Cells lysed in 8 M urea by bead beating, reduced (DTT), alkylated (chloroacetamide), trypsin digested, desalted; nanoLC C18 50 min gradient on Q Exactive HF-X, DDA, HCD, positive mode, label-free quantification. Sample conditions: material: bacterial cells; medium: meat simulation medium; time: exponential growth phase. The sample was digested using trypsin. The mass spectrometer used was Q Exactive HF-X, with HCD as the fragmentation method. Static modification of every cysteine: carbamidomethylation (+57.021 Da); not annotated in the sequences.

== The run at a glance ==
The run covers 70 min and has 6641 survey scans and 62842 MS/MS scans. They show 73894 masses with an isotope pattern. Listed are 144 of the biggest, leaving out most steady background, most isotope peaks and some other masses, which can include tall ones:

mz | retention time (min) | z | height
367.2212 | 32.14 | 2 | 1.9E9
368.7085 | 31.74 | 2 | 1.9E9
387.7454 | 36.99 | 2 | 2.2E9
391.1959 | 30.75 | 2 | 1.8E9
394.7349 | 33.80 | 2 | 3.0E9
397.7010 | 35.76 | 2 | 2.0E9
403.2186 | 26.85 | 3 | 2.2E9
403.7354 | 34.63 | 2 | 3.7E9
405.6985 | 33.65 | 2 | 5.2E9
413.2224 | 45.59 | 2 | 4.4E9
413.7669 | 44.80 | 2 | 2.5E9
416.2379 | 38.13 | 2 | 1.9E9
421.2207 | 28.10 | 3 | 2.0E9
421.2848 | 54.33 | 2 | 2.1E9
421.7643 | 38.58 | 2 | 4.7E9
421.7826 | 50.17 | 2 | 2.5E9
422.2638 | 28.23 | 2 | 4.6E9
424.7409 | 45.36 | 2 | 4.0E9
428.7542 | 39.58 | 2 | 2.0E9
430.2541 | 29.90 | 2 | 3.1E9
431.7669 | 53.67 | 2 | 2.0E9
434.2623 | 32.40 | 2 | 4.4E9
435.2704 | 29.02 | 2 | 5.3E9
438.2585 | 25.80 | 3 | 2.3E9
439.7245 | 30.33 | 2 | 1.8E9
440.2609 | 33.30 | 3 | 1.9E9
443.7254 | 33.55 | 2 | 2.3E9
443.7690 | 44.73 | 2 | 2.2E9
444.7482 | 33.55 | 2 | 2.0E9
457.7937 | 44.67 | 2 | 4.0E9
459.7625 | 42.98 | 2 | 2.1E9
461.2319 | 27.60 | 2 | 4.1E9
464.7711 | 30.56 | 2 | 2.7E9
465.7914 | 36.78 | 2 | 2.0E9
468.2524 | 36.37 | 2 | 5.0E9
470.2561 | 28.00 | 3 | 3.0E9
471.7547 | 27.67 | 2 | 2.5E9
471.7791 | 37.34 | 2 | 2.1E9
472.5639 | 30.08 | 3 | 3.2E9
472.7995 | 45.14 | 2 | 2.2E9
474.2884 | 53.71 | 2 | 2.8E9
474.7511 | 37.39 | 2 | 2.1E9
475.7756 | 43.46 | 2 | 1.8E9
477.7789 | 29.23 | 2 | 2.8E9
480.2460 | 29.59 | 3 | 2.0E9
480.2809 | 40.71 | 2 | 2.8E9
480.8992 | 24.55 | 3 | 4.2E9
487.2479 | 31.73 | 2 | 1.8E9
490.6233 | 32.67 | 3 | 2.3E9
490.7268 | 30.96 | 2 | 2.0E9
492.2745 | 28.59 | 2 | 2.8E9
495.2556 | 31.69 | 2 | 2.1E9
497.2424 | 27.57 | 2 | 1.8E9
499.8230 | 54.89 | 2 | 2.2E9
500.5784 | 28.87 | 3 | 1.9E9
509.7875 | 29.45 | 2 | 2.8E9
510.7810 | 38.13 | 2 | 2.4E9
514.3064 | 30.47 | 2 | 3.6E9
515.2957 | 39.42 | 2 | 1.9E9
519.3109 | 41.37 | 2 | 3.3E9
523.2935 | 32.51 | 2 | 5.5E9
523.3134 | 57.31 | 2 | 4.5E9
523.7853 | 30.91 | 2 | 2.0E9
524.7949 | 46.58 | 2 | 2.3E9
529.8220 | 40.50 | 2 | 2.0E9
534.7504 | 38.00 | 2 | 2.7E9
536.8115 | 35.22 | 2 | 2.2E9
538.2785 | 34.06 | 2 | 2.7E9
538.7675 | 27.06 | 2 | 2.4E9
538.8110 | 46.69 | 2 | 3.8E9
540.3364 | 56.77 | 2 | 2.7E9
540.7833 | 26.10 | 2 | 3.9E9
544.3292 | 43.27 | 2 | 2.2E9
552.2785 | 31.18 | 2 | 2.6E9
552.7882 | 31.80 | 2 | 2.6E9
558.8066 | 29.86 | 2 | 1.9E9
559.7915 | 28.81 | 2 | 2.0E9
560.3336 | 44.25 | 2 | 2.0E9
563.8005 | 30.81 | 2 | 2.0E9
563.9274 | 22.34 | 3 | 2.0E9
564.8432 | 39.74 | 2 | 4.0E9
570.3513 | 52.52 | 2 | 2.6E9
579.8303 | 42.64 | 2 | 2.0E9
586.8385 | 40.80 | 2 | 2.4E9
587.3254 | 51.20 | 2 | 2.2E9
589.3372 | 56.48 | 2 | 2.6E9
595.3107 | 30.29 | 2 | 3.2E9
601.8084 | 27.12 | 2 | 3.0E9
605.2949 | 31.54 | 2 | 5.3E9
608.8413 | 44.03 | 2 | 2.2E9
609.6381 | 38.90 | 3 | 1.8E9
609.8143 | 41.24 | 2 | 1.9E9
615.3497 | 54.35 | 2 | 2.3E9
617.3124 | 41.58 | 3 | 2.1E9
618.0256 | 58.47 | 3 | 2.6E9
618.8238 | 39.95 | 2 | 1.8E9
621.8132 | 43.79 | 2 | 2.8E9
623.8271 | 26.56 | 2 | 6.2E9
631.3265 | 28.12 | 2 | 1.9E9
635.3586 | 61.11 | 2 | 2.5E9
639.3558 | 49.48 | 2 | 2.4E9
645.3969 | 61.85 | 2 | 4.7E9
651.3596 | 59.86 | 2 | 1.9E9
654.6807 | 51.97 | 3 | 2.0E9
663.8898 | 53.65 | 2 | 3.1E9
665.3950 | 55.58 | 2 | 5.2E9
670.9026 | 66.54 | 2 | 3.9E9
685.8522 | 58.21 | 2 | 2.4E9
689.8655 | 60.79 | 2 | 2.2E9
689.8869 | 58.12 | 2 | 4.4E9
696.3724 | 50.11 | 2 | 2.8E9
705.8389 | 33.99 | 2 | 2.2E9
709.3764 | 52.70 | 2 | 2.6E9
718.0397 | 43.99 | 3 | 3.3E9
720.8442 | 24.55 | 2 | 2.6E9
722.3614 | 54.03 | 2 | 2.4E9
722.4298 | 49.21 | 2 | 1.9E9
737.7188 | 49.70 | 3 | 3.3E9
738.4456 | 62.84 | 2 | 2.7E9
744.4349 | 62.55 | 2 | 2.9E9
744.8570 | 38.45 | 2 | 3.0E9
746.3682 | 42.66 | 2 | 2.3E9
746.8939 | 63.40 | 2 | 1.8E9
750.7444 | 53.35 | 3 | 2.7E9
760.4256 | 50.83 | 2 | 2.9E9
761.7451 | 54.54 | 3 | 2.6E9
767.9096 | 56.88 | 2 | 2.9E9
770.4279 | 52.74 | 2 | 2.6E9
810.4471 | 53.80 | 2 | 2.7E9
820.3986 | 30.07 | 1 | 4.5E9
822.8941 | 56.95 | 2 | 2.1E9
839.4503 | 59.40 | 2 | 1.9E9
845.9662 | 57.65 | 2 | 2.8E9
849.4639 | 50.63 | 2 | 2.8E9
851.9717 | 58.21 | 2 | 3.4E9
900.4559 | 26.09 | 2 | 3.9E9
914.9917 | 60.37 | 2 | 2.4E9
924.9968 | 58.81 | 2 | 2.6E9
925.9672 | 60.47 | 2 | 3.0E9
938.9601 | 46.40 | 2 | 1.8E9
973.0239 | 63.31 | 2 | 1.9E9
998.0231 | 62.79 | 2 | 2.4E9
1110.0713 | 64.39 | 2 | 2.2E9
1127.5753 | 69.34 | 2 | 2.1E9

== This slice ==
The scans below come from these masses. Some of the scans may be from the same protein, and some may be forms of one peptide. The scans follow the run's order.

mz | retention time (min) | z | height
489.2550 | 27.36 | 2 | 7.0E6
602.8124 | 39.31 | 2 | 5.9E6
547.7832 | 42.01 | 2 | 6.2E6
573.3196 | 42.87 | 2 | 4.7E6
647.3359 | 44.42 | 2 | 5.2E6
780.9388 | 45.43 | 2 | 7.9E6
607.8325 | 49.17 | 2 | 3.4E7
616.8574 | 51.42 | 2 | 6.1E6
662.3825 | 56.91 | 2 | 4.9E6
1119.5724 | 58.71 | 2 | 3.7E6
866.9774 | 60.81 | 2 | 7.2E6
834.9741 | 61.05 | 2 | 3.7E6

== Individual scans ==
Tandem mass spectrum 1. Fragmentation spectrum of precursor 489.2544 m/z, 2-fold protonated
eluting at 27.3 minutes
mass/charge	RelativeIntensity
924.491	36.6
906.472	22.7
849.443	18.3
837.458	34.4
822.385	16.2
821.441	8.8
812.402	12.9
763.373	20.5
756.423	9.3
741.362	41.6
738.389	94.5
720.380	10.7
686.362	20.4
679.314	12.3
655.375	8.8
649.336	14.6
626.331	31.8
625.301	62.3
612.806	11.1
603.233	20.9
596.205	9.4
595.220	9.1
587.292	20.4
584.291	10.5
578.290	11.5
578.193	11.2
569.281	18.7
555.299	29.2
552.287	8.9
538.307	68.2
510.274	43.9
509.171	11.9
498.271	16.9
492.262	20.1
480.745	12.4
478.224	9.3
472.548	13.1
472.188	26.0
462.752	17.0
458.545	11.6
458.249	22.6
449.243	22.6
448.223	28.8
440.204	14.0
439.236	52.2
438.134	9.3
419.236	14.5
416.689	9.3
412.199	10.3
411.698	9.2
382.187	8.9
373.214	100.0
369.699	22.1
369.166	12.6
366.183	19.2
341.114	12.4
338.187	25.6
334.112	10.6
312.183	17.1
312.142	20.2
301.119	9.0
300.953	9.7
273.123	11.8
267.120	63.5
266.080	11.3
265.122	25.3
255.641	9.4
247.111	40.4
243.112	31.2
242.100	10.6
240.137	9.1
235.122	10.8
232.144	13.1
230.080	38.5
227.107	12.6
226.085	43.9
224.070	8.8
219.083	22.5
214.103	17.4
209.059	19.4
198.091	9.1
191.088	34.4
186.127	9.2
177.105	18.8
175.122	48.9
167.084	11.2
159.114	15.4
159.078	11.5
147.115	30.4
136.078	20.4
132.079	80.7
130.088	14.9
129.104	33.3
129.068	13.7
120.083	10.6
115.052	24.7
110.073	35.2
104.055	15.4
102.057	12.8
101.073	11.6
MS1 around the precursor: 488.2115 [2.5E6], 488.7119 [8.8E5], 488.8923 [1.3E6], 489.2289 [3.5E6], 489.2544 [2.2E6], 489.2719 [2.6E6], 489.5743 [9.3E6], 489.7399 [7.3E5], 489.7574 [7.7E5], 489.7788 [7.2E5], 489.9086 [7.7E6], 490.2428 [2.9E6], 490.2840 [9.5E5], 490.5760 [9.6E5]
Ions assigned: nothing assigned
Sequences that fit: none found

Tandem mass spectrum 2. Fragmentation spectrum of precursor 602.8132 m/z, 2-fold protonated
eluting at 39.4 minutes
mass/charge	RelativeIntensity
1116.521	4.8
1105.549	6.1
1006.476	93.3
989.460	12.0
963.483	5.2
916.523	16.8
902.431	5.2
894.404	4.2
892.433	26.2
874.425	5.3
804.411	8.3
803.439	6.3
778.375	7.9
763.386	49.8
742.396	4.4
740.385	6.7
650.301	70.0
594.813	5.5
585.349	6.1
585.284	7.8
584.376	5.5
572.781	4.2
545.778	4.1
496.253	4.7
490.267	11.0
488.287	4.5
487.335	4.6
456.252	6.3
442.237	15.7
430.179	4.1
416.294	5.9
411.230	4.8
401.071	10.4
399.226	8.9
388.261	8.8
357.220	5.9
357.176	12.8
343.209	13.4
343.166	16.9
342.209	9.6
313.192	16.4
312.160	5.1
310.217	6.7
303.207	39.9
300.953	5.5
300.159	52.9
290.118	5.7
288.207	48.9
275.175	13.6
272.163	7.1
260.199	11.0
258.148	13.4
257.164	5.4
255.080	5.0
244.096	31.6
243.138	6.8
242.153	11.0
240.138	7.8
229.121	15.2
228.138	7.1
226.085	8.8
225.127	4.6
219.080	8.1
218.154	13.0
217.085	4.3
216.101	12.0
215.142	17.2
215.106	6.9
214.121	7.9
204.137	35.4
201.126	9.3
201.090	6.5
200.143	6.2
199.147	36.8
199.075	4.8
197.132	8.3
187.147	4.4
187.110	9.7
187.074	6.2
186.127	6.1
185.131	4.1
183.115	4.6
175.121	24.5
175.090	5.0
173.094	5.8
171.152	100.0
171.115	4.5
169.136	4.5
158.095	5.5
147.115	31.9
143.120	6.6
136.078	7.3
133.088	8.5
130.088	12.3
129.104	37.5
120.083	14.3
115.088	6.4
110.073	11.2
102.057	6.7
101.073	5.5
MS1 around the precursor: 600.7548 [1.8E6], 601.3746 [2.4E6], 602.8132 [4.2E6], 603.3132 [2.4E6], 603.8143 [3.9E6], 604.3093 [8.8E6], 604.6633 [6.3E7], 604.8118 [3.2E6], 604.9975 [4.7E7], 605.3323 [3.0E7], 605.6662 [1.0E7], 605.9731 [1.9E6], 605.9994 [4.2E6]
Ions assigned:
m/z 175.121: y1 +R
m/z 288.207: y2 +L
m/z 490.267: y4 +SD
m/z 650.301: y5 +C
m/z 763.386: y6 +I
m/z 892.433: y7 +E
m/z 1006.476: y8 +N
m/z 1105.549: y9 +V
m/z 199.147: b2 +VV
m/z 313.192: b3 +N
m/z 442.237: b4 +E
m/z 158.095: y1-NH3
m/z 874.425: y7-H2O
m/z 989.460: y8-NH3
m/z 171.152: a2
m/z 343.166: int. VNE
m/z 456.252: int. VNEI
m/z 102.057: imm(E)
Sequences that fit:
1. VVNEICSDLR	99%

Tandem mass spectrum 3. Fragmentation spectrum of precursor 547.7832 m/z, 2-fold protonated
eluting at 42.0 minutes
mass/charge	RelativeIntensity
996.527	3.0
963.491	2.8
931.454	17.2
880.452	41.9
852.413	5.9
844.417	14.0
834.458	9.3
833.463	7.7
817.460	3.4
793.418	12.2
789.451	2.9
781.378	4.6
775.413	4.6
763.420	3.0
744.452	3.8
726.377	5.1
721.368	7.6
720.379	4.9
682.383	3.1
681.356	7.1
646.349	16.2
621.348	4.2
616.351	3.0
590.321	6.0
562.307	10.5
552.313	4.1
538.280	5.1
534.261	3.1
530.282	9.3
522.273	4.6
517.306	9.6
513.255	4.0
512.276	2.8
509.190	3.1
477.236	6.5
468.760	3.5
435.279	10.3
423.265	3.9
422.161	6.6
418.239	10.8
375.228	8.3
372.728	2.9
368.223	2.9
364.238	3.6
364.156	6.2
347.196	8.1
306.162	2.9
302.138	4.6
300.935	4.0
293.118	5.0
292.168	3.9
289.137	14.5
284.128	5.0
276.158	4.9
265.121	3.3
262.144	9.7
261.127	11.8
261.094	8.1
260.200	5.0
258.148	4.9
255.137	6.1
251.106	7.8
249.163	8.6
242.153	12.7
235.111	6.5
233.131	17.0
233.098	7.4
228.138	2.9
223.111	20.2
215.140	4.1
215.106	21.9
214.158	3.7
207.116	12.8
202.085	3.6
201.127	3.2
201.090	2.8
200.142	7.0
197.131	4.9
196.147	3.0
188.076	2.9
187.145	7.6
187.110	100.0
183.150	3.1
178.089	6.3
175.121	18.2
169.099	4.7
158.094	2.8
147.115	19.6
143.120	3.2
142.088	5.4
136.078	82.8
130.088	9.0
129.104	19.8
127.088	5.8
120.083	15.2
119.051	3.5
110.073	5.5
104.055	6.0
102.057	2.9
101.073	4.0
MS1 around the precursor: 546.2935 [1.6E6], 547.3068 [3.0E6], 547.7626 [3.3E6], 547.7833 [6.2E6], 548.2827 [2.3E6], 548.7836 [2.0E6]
Ions assigned:
m/z 147.115: y1 +K
m/z 276.158: y2 +E
m/z 347.196: y3 +A
m/z 418.239: y4 +A
m/z 517.306: y5 +V
m/z 646.349: y6 +E
m/z 793.418: y7 +F
m/z 880.452: y8 +S
m/z 215.106: b2 +DV
m/z 302.138: b3 +S
m/z 129.104: y1-H2O
m/z 130.088: y1-NH3
m/z 258.148: y2-H2O
m/z 775.413: y7-H2O
m/z 284.128: b3-H2O
m/z 187.110: a2
m/z 242.153: int. VAA
m/z 364.156: int. SFE
m/z 102.057: imm(E)
m/z 120.083: imm(F)
Sequences that fit:
1. DVSFEVAAEK	90%

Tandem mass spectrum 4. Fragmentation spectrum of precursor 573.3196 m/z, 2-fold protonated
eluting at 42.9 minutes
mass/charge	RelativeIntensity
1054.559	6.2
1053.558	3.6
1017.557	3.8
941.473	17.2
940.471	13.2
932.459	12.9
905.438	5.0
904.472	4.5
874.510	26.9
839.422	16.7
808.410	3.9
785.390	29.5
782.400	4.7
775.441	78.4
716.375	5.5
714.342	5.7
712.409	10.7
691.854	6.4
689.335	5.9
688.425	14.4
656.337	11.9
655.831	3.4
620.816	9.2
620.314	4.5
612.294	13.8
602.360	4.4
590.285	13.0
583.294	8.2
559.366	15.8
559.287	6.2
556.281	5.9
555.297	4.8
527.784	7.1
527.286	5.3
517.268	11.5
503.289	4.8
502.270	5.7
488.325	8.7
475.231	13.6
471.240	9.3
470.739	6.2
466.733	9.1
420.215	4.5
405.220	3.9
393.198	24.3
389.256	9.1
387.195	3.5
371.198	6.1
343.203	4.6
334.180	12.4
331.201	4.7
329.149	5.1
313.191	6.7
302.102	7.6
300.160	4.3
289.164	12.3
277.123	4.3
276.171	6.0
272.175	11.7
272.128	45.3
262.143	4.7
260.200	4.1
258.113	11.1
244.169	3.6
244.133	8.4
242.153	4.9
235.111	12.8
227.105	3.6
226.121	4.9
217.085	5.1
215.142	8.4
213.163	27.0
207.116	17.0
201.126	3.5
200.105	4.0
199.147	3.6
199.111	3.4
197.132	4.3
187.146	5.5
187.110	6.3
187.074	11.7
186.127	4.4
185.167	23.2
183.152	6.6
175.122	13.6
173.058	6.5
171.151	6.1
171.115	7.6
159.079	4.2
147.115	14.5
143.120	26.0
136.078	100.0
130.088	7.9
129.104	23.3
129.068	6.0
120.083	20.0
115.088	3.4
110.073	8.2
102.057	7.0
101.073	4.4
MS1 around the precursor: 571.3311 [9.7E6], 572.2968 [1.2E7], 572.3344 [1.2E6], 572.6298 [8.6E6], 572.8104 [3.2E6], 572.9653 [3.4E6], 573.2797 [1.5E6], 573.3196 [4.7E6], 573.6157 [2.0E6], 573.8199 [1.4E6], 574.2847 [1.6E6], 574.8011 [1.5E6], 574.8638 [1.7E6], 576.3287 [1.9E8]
Ions assigned:
m/z 175.122: y1 +R
m/z 276.171: y2 +T
m/z 389.256: y3 +L
m/z 488.325: y4 +V
m/z 559.366: y5 +A
m/z 775.441: y7 +SE
m/z 874.510: y8 +V
m/z 173.058: b2 +GD
m/z 272.128: b3 +V
m/z 371.198: b4 +V
m/z 244.133: a3
m/z 343.203: a4
m/z 300.160: int. EAV
m/z 387.195: int. VSEA
m/z 102.057: imm(E)
Sequences that fit:
1. GDVVSEAVLTR	99%
Further peaks fit a co-eluting peptide: GLYAAGELTGGLHGENR, 3+, precursor 572.30. Ions: b2 171.115, y2 289.164, b3 334.180, b4 405.220, y4 475.231, y5 612.294, y7 782.400, y8 839.422, y9 940.471, y10 1053.558

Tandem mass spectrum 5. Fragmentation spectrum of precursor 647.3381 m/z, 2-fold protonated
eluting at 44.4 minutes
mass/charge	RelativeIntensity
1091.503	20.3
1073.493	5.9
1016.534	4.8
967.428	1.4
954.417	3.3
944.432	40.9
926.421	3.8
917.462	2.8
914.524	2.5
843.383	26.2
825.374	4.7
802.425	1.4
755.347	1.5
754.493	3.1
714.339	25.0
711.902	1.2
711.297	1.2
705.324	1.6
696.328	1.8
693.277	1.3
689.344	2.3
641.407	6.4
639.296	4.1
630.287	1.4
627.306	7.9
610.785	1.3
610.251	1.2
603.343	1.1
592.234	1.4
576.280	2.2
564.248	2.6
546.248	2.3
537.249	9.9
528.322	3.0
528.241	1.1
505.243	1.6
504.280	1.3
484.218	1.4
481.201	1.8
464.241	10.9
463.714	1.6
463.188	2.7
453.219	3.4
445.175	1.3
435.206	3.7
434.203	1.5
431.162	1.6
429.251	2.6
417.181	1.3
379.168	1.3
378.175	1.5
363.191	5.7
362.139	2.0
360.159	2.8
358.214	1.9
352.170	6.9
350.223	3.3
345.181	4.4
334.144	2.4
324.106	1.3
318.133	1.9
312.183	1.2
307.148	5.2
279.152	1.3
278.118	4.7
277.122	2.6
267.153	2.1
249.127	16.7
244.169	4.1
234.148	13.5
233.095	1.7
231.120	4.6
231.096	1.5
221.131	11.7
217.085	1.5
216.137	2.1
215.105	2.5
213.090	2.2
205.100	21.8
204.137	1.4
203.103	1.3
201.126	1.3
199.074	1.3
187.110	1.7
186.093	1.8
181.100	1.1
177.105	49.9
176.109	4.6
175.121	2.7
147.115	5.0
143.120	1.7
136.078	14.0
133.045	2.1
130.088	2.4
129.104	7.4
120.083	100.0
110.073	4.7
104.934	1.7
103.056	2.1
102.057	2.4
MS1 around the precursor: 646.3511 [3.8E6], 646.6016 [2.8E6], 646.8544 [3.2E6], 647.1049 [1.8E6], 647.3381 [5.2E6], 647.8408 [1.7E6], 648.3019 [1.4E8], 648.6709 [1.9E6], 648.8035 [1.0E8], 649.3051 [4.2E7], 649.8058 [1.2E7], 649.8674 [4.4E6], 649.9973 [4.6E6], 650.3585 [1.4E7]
Ions assigned:
m/z 147.115: y1 +K
m/z 244.169: y2 +P
m/z 358.214: y3 +N
m/z 429.251: y4 +A
m/z 528.322: y5 +V
m/z 641.407: y6 +L
m/z 754.493: y7 +I
m/z 914.524: y8 +C
m/z 217.085: b2 +ES
m/z 129.104: y1-H2O
m/z 130.088: y1-NH3
m/z 199.074: b2-H2O
m/z 362.139: b3-H2O
m/z 102.057: a1
m/z 133.045: imm(C(cam))
m/z 136.078: imm(Y)
Sequences that fit:
1. ESYCILVANPK	90%
Further peaks fit a co-eluting peptide: GFFTESYTESK, 2+, precursor 648.30. Ions: b2 205.100, y2 234.148, b3 352.170, y3 363.191, b4 453.219, y4 464.241, y5 627.306, y6 714.339, y7 843.383, y8 944.432, y9 1091.503

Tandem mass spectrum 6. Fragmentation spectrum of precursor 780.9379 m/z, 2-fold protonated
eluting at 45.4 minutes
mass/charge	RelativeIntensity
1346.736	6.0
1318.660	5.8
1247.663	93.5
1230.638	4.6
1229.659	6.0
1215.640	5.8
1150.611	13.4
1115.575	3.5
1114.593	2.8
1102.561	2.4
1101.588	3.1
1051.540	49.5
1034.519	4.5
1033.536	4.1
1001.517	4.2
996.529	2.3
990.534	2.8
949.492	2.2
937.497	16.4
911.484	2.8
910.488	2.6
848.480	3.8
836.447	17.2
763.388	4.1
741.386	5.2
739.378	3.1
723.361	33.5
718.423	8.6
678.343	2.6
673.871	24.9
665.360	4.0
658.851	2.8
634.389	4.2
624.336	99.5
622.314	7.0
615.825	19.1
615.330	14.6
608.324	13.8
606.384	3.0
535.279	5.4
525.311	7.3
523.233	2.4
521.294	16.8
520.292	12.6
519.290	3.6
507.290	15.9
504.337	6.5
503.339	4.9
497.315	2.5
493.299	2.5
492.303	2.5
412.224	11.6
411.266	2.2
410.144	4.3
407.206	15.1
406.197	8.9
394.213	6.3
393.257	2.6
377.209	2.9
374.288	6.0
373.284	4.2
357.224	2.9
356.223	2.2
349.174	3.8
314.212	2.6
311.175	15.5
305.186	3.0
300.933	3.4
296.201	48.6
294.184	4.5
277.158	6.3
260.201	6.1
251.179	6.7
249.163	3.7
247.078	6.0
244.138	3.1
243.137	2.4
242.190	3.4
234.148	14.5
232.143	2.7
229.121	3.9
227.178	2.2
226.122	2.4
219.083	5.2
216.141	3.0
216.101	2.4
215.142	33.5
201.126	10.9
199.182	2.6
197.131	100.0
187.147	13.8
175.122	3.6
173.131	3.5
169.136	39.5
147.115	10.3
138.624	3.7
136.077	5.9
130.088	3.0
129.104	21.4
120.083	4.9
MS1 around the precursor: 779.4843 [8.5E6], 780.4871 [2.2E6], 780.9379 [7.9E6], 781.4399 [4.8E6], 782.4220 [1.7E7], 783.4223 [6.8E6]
Ions assigned:
m/z 147.115: y1 +K
m/z 234.148: y2 +S
m/z 305.186: y3 +A
m/z 622.314: y6 +DTT
m/z 723.361: y7 +T
m/z 836.447: y8 +I
m/z 937.497: y9 +T
m/z 1051.540: y10 +N
m/z 1150.611: y11 +V
m/z 1247.663: y12 +P
m/z 624.336: y12++
m/z 1346.736: y13 +V
m/z 673.871: y13++
m/z 215.142: b2 +IT
m/z 314.212: b3 +V
m/z 411.266: b4 +P
m/z 129.104: y1-H2O
m/z 130.088: y1-NH3
m/z 1033.536: y10-H2O
m/z 1034.519: y10-NH3
m/z 1229.659: y12-H2O
m/z 1230.638: y12-NH3
m/z 615.330: y12-H2O++
m/z 615.825: y12-NH3++
m/z 665.360: y13-NH3++
m/z 197.131: b2-H2O
m/z 296.201: b3-H2O
m/z 393.257: b4-H2O
m/z 187.147: a2
m/z 173.131: int. TV-CO
m/z 201.126: int. TV
m/z 216.101: int. NT
m/z 311.175: int. PVN
m/z 412.224: int. PVNT
m/z 525.311: int. PVNTI
Sequences that fit:
1. ITVPVNTITDTTASK	99%

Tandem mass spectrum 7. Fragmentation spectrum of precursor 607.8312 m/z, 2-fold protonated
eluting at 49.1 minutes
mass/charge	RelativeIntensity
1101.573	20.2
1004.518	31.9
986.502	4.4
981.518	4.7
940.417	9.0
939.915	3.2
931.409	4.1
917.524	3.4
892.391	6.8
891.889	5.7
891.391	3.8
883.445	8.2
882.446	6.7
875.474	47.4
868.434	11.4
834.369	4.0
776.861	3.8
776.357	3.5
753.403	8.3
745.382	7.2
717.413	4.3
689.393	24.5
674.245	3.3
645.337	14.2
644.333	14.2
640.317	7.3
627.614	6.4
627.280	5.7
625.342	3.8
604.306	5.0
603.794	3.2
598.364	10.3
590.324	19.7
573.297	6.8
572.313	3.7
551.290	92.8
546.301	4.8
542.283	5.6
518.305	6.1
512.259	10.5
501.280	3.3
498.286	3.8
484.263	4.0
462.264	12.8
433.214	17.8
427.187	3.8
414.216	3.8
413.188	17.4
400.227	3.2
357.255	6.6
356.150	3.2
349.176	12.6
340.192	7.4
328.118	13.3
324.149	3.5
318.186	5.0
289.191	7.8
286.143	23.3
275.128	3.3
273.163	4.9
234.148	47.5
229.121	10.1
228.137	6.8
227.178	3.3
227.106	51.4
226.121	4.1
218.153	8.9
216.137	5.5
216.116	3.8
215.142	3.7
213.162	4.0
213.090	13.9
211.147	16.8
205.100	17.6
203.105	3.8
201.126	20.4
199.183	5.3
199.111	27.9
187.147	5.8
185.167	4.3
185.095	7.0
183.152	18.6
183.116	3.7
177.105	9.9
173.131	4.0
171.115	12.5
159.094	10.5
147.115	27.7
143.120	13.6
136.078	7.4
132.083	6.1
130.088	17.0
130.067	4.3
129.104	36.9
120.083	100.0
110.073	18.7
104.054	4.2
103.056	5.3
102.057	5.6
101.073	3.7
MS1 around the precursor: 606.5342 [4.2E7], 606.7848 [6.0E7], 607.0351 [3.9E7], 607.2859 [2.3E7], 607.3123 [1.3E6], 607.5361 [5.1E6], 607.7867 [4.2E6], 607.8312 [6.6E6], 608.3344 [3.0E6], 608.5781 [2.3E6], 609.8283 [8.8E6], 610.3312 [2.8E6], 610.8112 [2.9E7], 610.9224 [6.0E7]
Ions assigned:
m/z 147.115: y1 +K
m/z 234.148: y2 +S
m/z 349.176: y3 +D
m/z 462.264: y4 +I
m/z 590.324: y5 +Q
m/z 689.393: y6 +V
m/z 875.474: y7 +W
m/z 1004.518: y8 +E
m/z 1101.573: y9 +P
m/z 551.290: y9++
m/z 211.147: b2 +IP
m/z 340.192: b3 +E
m/z 625.342: b5 +WV
m/z 753.403: b6 +Q
m/z 981.518: b8 +ID
m/z 129.104: y1-H2O
m/z 130.088: y1-NH3
m/z 216.137: y2-H2O
m/z 572.313: y5-H2O
m/z 573.297: y5-NH3
m/z 986.502: y8-H2O
m/z 542.283: y9-H2O++
m/z 183.152: a2
m/z 413.188: int. PEW
m/z 414.216: int. WVQ
m/z 512.259: int. PEWV
m/z 640.317: int. PEWVQ
m/z 101.073: imm(Q)
m/z 102.057: imm(E)
m/z 159.094: imm(W)
Sequences that fit:
1. IPEWVQIDSK	99%

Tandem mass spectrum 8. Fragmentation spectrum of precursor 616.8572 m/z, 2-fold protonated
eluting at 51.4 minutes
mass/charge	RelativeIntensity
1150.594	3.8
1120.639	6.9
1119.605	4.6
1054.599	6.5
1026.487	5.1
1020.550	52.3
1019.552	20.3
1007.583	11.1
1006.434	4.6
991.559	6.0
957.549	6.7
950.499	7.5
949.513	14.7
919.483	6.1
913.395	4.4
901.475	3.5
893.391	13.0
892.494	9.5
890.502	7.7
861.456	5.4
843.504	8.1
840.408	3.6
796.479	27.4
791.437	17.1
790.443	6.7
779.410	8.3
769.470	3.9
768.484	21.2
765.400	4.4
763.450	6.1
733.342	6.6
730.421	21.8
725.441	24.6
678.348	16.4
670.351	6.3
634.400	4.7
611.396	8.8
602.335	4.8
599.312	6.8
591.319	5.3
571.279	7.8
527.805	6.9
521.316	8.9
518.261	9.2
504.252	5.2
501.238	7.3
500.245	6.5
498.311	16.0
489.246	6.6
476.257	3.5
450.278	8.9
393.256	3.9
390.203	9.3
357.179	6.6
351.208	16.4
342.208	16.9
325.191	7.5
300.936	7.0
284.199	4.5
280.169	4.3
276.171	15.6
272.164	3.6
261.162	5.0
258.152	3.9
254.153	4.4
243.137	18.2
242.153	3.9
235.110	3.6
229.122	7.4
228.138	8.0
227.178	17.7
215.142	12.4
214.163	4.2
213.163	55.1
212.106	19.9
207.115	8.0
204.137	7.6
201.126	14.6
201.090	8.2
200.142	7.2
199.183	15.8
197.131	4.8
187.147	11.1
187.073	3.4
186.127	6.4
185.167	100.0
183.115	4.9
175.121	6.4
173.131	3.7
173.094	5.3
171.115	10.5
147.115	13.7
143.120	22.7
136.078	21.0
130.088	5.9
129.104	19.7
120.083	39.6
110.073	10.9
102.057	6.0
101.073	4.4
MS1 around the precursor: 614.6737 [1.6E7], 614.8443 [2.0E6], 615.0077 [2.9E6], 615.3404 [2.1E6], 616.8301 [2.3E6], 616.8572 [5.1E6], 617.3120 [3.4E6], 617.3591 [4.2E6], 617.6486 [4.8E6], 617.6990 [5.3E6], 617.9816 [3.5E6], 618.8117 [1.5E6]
Ions assigned:
m/z 147.115: y1 +K
m/z 204.137: y2 +G
m/z 351.208: y3 +F
m/z 450.278: y4 +V
m/z 521.316: y5 +A
m/z 634.400: y6 +L
m/z 763.450: y7 +E
m/z 892.494: y8 +E
m/z 949.513: y9 +G
m/z 1020.550: y10 +A
m/z 213.163: b2 +IV
m/z 284.199: b3 +A
m/z 599.312: b6 +GEE
m/z 129.104: y1-H2O
m/z 130.088: y1-NH3
m/z 186.127: y2-H2O
m/z 185.167: a2
m/z 228.138: int. VAG
m/z 357.179: int. VAGE
m/z 102.057: imm(E)
m/z 120.083: imm(F)
Sequences that fit:
1. IVAGEELAVFGK	99%

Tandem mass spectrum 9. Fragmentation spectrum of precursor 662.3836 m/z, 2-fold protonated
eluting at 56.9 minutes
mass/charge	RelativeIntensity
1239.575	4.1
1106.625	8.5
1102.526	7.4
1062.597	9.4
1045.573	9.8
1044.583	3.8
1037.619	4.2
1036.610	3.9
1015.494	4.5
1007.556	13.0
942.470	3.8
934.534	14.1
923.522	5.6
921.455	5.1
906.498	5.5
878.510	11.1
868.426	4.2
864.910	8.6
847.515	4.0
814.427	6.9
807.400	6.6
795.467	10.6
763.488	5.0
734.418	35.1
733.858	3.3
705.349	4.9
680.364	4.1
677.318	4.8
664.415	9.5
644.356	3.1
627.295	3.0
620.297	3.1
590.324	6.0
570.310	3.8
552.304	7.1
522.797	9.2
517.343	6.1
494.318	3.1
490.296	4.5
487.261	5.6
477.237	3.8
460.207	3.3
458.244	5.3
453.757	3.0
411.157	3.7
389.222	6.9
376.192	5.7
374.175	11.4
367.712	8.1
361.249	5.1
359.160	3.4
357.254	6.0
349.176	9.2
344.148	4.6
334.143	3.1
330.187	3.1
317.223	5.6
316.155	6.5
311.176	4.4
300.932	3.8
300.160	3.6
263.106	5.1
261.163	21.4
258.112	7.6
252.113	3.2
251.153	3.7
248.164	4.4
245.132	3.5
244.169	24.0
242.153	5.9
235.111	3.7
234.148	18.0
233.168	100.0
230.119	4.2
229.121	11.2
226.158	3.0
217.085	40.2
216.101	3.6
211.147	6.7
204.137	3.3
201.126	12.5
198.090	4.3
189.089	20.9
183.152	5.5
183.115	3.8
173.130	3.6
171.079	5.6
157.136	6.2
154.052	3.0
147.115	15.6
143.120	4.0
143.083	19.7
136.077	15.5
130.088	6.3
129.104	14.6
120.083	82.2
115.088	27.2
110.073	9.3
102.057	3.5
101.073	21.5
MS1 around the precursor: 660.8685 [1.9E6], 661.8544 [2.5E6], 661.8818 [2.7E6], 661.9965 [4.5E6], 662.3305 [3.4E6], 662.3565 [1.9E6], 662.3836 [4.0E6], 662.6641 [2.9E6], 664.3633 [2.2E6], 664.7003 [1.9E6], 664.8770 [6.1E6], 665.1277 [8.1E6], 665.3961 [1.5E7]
Ions assigned:
m/z 147.115: y1 +K
m/z 248.164: y2 +T
m/z 361.249: y3 +L
m/z 490.296: y4 +E
m/z 734.418: y6 +PF
m/z 367.712: y6++
m/z 934.534: y8 +SL
m/z 1062.597: y9 +Q
m/z 261.163: b2 +FI
m/z 389.222: b3 +Q
m/z 129.104: y1-H2O
m/z 130.088: y1-NH3
m/z 1044.583: y9-H2O
m/z 1045.573: y9-NH3
m/z 522.797: y9-H2O++
m/z 458.244: b4-H2O
m/z 233.168: a2
m/z 374.175: int. PFE
m/z 487.261: int. LPFE
m/z 101.073: imm(Q)
m/z 102.057: imm(E)
m/z 120.083: imm(F)
Sequences that fit:
1. FIQSLPFELTK via the M+1 peak	99%

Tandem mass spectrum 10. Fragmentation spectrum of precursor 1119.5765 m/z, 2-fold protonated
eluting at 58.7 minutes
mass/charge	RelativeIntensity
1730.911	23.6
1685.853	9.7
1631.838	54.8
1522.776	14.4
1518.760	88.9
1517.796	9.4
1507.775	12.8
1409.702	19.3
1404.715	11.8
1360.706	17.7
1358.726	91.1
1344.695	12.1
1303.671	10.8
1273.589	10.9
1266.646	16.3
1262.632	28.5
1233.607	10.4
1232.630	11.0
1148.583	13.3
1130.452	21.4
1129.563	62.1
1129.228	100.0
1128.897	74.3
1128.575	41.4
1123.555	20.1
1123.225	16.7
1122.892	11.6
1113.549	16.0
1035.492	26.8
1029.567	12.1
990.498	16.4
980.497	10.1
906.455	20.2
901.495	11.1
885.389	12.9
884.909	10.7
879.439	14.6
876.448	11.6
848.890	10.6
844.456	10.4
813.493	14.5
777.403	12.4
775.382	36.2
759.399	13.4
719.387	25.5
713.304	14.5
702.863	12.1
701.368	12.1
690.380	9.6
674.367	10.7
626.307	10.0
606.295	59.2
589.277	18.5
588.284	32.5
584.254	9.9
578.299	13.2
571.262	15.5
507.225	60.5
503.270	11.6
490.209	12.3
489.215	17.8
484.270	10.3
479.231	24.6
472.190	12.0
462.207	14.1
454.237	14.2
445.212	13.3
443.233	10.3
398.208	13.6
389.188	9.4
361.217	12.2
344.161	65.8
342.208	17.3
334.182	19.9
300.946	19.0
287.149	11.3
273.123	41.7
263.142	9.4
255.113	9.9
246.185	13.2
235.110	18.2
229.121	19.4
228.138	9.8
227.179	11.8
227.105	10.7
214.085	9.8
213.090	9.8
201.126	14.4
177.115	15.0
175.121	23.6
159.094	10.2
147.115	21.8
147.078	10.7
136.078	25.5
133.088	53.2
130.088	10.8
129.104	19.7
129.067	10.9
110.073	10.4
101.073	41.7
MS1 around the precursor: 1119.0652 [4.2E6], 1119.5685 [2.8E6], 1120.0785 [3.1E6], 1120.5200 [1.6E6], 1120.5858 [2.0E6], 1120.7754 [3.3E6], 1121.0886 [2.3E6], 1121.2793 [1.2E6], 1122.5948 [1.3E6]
Ions assigned:
m/z 147.115: y1 +K
m/z 246.185: y2 +V
m/z 361.217: y3 +D
m/z 690.380: y6 +ESL
m/z 777.403: y7 +S
m/z 906.455: y8 +E
m/z 1035.492: y9 +E
m/z 1148.583: y10 +I
m/z 1358.726: y12 +PL
m/z 1518.760: y13 +C
m/z 1631.838: y14 +I
m/z 1730.911: y15 +V
m/z 273.123: b3 +GSQ
m/z 344.161: b4 +A
m/z 507.225: b5 +Y
m/z 606.295: b6 +V
m/z 719.387: b7 +I
m/z 129.104: y1-H2O
m/z 130.088: y1-NH3
m/z 759.399: y7-H2O
m/z 255.113: b3-H2O
m/z 489.215: b5-H2O
m/z 588.284: b6-H2O
m/z 589.277: b6-NH3
m/z 701.368: b7-H2O
m/z 479.231: a5
m/z 578.299: a6
m/z 334.182: int. AYV
m/z 101.073: imm(Q)
m/z 136.078: imm(Y)
Sequences that fit:
1. GSQAYVICPLIEESESLDVK via the M+1 peak	99%

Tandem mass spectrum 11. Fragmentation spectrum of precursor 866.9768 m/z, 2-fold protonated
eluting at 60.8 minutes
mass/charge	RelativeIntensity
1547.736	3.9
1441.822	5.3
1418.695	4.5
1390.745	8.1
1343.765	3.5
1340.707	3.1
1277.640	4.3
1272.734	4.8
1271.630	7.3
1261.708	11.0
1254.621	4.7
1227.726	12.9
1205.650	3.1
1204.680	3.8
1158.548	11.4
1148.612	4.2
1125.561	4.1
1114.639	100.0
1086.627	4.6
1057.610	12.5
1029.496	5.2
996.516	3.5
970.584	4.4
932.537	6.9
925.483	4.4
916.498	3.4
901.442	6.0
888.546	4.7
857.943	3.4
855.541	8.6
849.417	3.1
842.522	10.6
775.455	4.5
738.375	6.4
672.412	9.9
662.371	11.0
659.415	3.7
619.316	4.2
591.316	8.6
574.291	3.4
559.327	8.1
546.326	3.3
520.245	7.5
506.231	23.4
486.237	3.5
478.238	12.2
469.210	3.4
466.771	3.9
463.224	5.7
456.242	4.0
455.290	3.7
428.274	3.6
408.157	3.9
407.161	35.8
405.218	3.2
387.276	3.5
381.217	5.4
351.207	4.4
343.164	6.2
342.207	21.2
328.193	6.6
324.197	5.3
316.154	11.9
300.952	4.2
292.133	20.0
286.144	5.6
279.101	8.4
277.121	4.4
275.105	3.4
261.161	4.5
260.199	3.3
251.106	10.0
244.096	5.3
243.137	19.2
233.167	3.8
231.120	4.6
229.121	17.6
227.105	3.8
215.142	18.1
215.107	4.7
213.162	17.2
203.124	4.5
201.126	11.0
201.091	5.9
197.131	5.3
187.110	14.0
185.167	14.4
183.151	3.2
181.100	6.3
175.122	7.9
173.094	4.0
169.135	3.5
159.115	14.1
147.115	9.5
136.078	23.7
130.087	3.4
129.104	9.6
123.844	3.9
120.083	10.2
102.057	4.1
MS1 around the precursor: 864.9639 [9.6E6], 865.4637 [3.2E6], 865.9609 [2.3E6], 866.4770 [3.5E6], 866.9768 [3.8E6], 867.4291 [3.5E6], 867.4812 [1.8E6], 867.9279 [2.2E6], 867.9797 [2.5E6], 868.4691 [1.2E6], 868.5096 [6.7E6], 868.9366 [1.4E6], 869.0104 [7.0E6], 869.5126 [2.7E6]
Ions assigned:
m/z 175.122: y1 +R
m/z 662.371: y5
m/z 775.455: y6 +I
m/z 888.546: y7 +I
m/z 1114.639: y9 +PE
m/z 1227.726: y10 +I
m/z 1441.822: y12 +DV
m/z 292.133: b2 +YQ
m/z 407.161: b3 +D
m/z 506.231: b4 +V
m/z 619.316: b5 +I
m/z 275.105: b2-NH3
m/z 478.238: a4
m/z 328.193: int. DVI
m/z 343.164: int. QDV
m/z 102.057: imm(E)
m/z 136.078: imm(Y)
Sequences that fit:
1. YQDVIPEIIPNYLR	99%
Further peaks fit a co-eluting peptide: SVEFLEQYFDSEIK, 2+, precursor 867.43. Ions: y1 147.115, b2 187.110, y2 260.199, b3 316.154, b4 463.224, y6 738.375, y7 901.442, y8 1029.496, y9 1158.548, y10 1271.630, y11 1418.695, y12 1547.736

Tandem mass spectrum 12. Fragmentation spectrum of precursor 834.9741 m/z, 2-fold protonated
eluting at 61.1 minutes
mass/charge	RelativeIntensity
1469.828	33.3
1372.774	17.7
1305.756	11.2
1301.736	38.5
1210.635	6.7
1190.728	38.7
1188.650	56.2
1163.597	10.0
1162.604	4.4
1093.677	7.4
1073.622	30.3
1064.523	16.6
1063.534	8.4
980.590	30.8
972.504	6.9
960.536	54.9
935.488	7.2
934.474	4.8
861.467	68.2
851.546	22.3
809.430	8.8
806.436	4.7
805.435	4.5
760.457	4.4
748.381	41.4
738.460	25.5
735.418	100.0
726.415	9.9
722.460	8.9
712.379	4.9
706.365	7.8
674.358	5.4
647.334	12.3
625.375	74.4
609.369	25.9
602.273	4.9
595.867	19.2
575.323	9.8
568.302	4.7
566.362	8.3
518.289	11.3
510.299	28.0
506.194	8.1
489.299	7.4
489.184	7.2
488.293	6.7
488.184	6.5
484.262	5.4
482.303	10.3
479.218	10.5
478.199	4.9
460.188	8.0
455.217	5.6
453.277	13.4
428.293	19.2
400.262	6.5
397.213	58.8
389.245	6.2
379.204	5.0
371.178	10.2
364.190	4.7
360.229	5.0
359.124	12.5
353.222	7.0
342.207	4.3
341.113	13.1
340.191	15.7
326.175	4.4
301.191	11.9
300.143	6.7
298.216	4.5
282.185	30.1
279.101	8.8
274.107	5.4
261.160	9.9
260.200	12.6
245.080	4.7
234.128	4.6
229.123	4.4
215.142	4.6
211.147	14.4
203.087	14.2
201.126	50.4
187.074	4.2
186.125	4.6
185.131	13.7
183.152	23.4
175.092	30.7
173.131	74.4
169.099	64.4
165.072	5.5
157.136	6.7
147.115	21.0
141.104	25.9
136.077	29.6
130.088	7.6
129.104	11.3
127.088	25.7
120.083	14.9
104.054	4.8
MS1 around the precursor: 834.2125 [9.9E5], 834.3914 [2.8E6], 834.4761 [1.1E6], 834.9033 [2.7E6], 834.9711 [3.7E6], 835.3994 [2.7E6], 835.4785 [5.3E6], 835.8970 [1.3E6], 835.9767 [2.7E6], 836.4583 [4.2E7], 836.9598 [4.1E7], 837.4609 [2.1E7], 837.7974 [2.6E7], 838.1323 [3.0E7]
Ions assigned:
m/z 147.115: y1 +K
m/z 301.191: y3 +GP
m/z 400.262: y4 +V
m/z 625.375: y6 +PQ
m/z 738.460: y7 +L
m/z 851.546: y8 +L
m/z 980.590: y9 +E
m/z 1093.677: y10 +I
m/z 1190.728: y11 +P
m/z 595.867: y11++
m/z 1305.756: y12 +D
m/z 201.126: b2 +SI
m/z 364.190: b3 +Y
m/z 479.218: b4 +D
m/z 129.104: y1-H2O
m/z 130.088: y1-NH3
m/z 173.131: a2
m/z 326.175: int. DPI
m/z 340.191: int. PIE
m/z 453.277: int. PIEL
m/z 455.217: int. DPIE
m/z 566.362: int. PIELL
m/z 136.077: imm(Y)
Sequences that fit:
1. SIYDPIELLPQVGPK	99%
Further peaks fit a co-eluting peptide: EDNFVEEVMSQVNK, 2+, precursor 834.39. Ions: b2 245.080, y2 261.160, b3 359.124, y3 360.229, y4 488.293, b4 506.194, y5 575.323, y6 706.365, y7 805.435, y8 934.474

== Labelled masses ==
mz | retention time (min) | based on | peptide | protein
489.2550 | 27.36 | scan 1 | unknown | -
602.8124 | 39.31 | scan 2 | VVNEICSDLR | recG
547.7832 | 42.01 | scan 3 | DVSFEVAAEK | YpmS family protein (A0AAW9K750)
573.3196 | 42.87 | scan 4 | GDVVSEAVLTR | recG
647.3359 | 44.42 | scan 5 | ESYCILVANPK | recG
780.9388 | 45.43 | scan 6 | ITVPVNTITDTTASK | YpmS family protein (A0AAW9K750)
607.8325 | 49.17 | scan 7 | IPEWVQIDSK | YpmS family protein (A0AAW9K750)
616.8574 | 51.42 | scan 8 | IVAGEELAVFGK | recG
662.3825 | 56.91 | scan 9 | FIQSLPFELTK via the M+1 peak | recG
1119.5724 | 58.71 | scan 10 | GSQAYVICPLIEESESLDVK via the M+1 peak | recG
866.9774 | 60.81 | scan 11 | YQDVIPEIIPNYLR | recG
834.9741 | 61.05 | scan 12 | SIYDPIELLPQVGPK | recG

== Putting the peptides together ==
- Scans 2, 4, 5, 8, 9, 10, 11 and 12: 8 peptides of ATP-dependent DNA helicase RecG (recG, A0AAW9JXN6). These scans cover residues 4-18, 63-73, 106-117, 168-181, 250-260, 265-274, 467-486 and 577-587 of its 683 residues.
- Scans 3, 6 and 7: 3 peptides of YpmS family protein (RAK27_17815, A0AAW9K750). These scans cover residues 43-57, 61-70 and 158-167 of its 211 residues.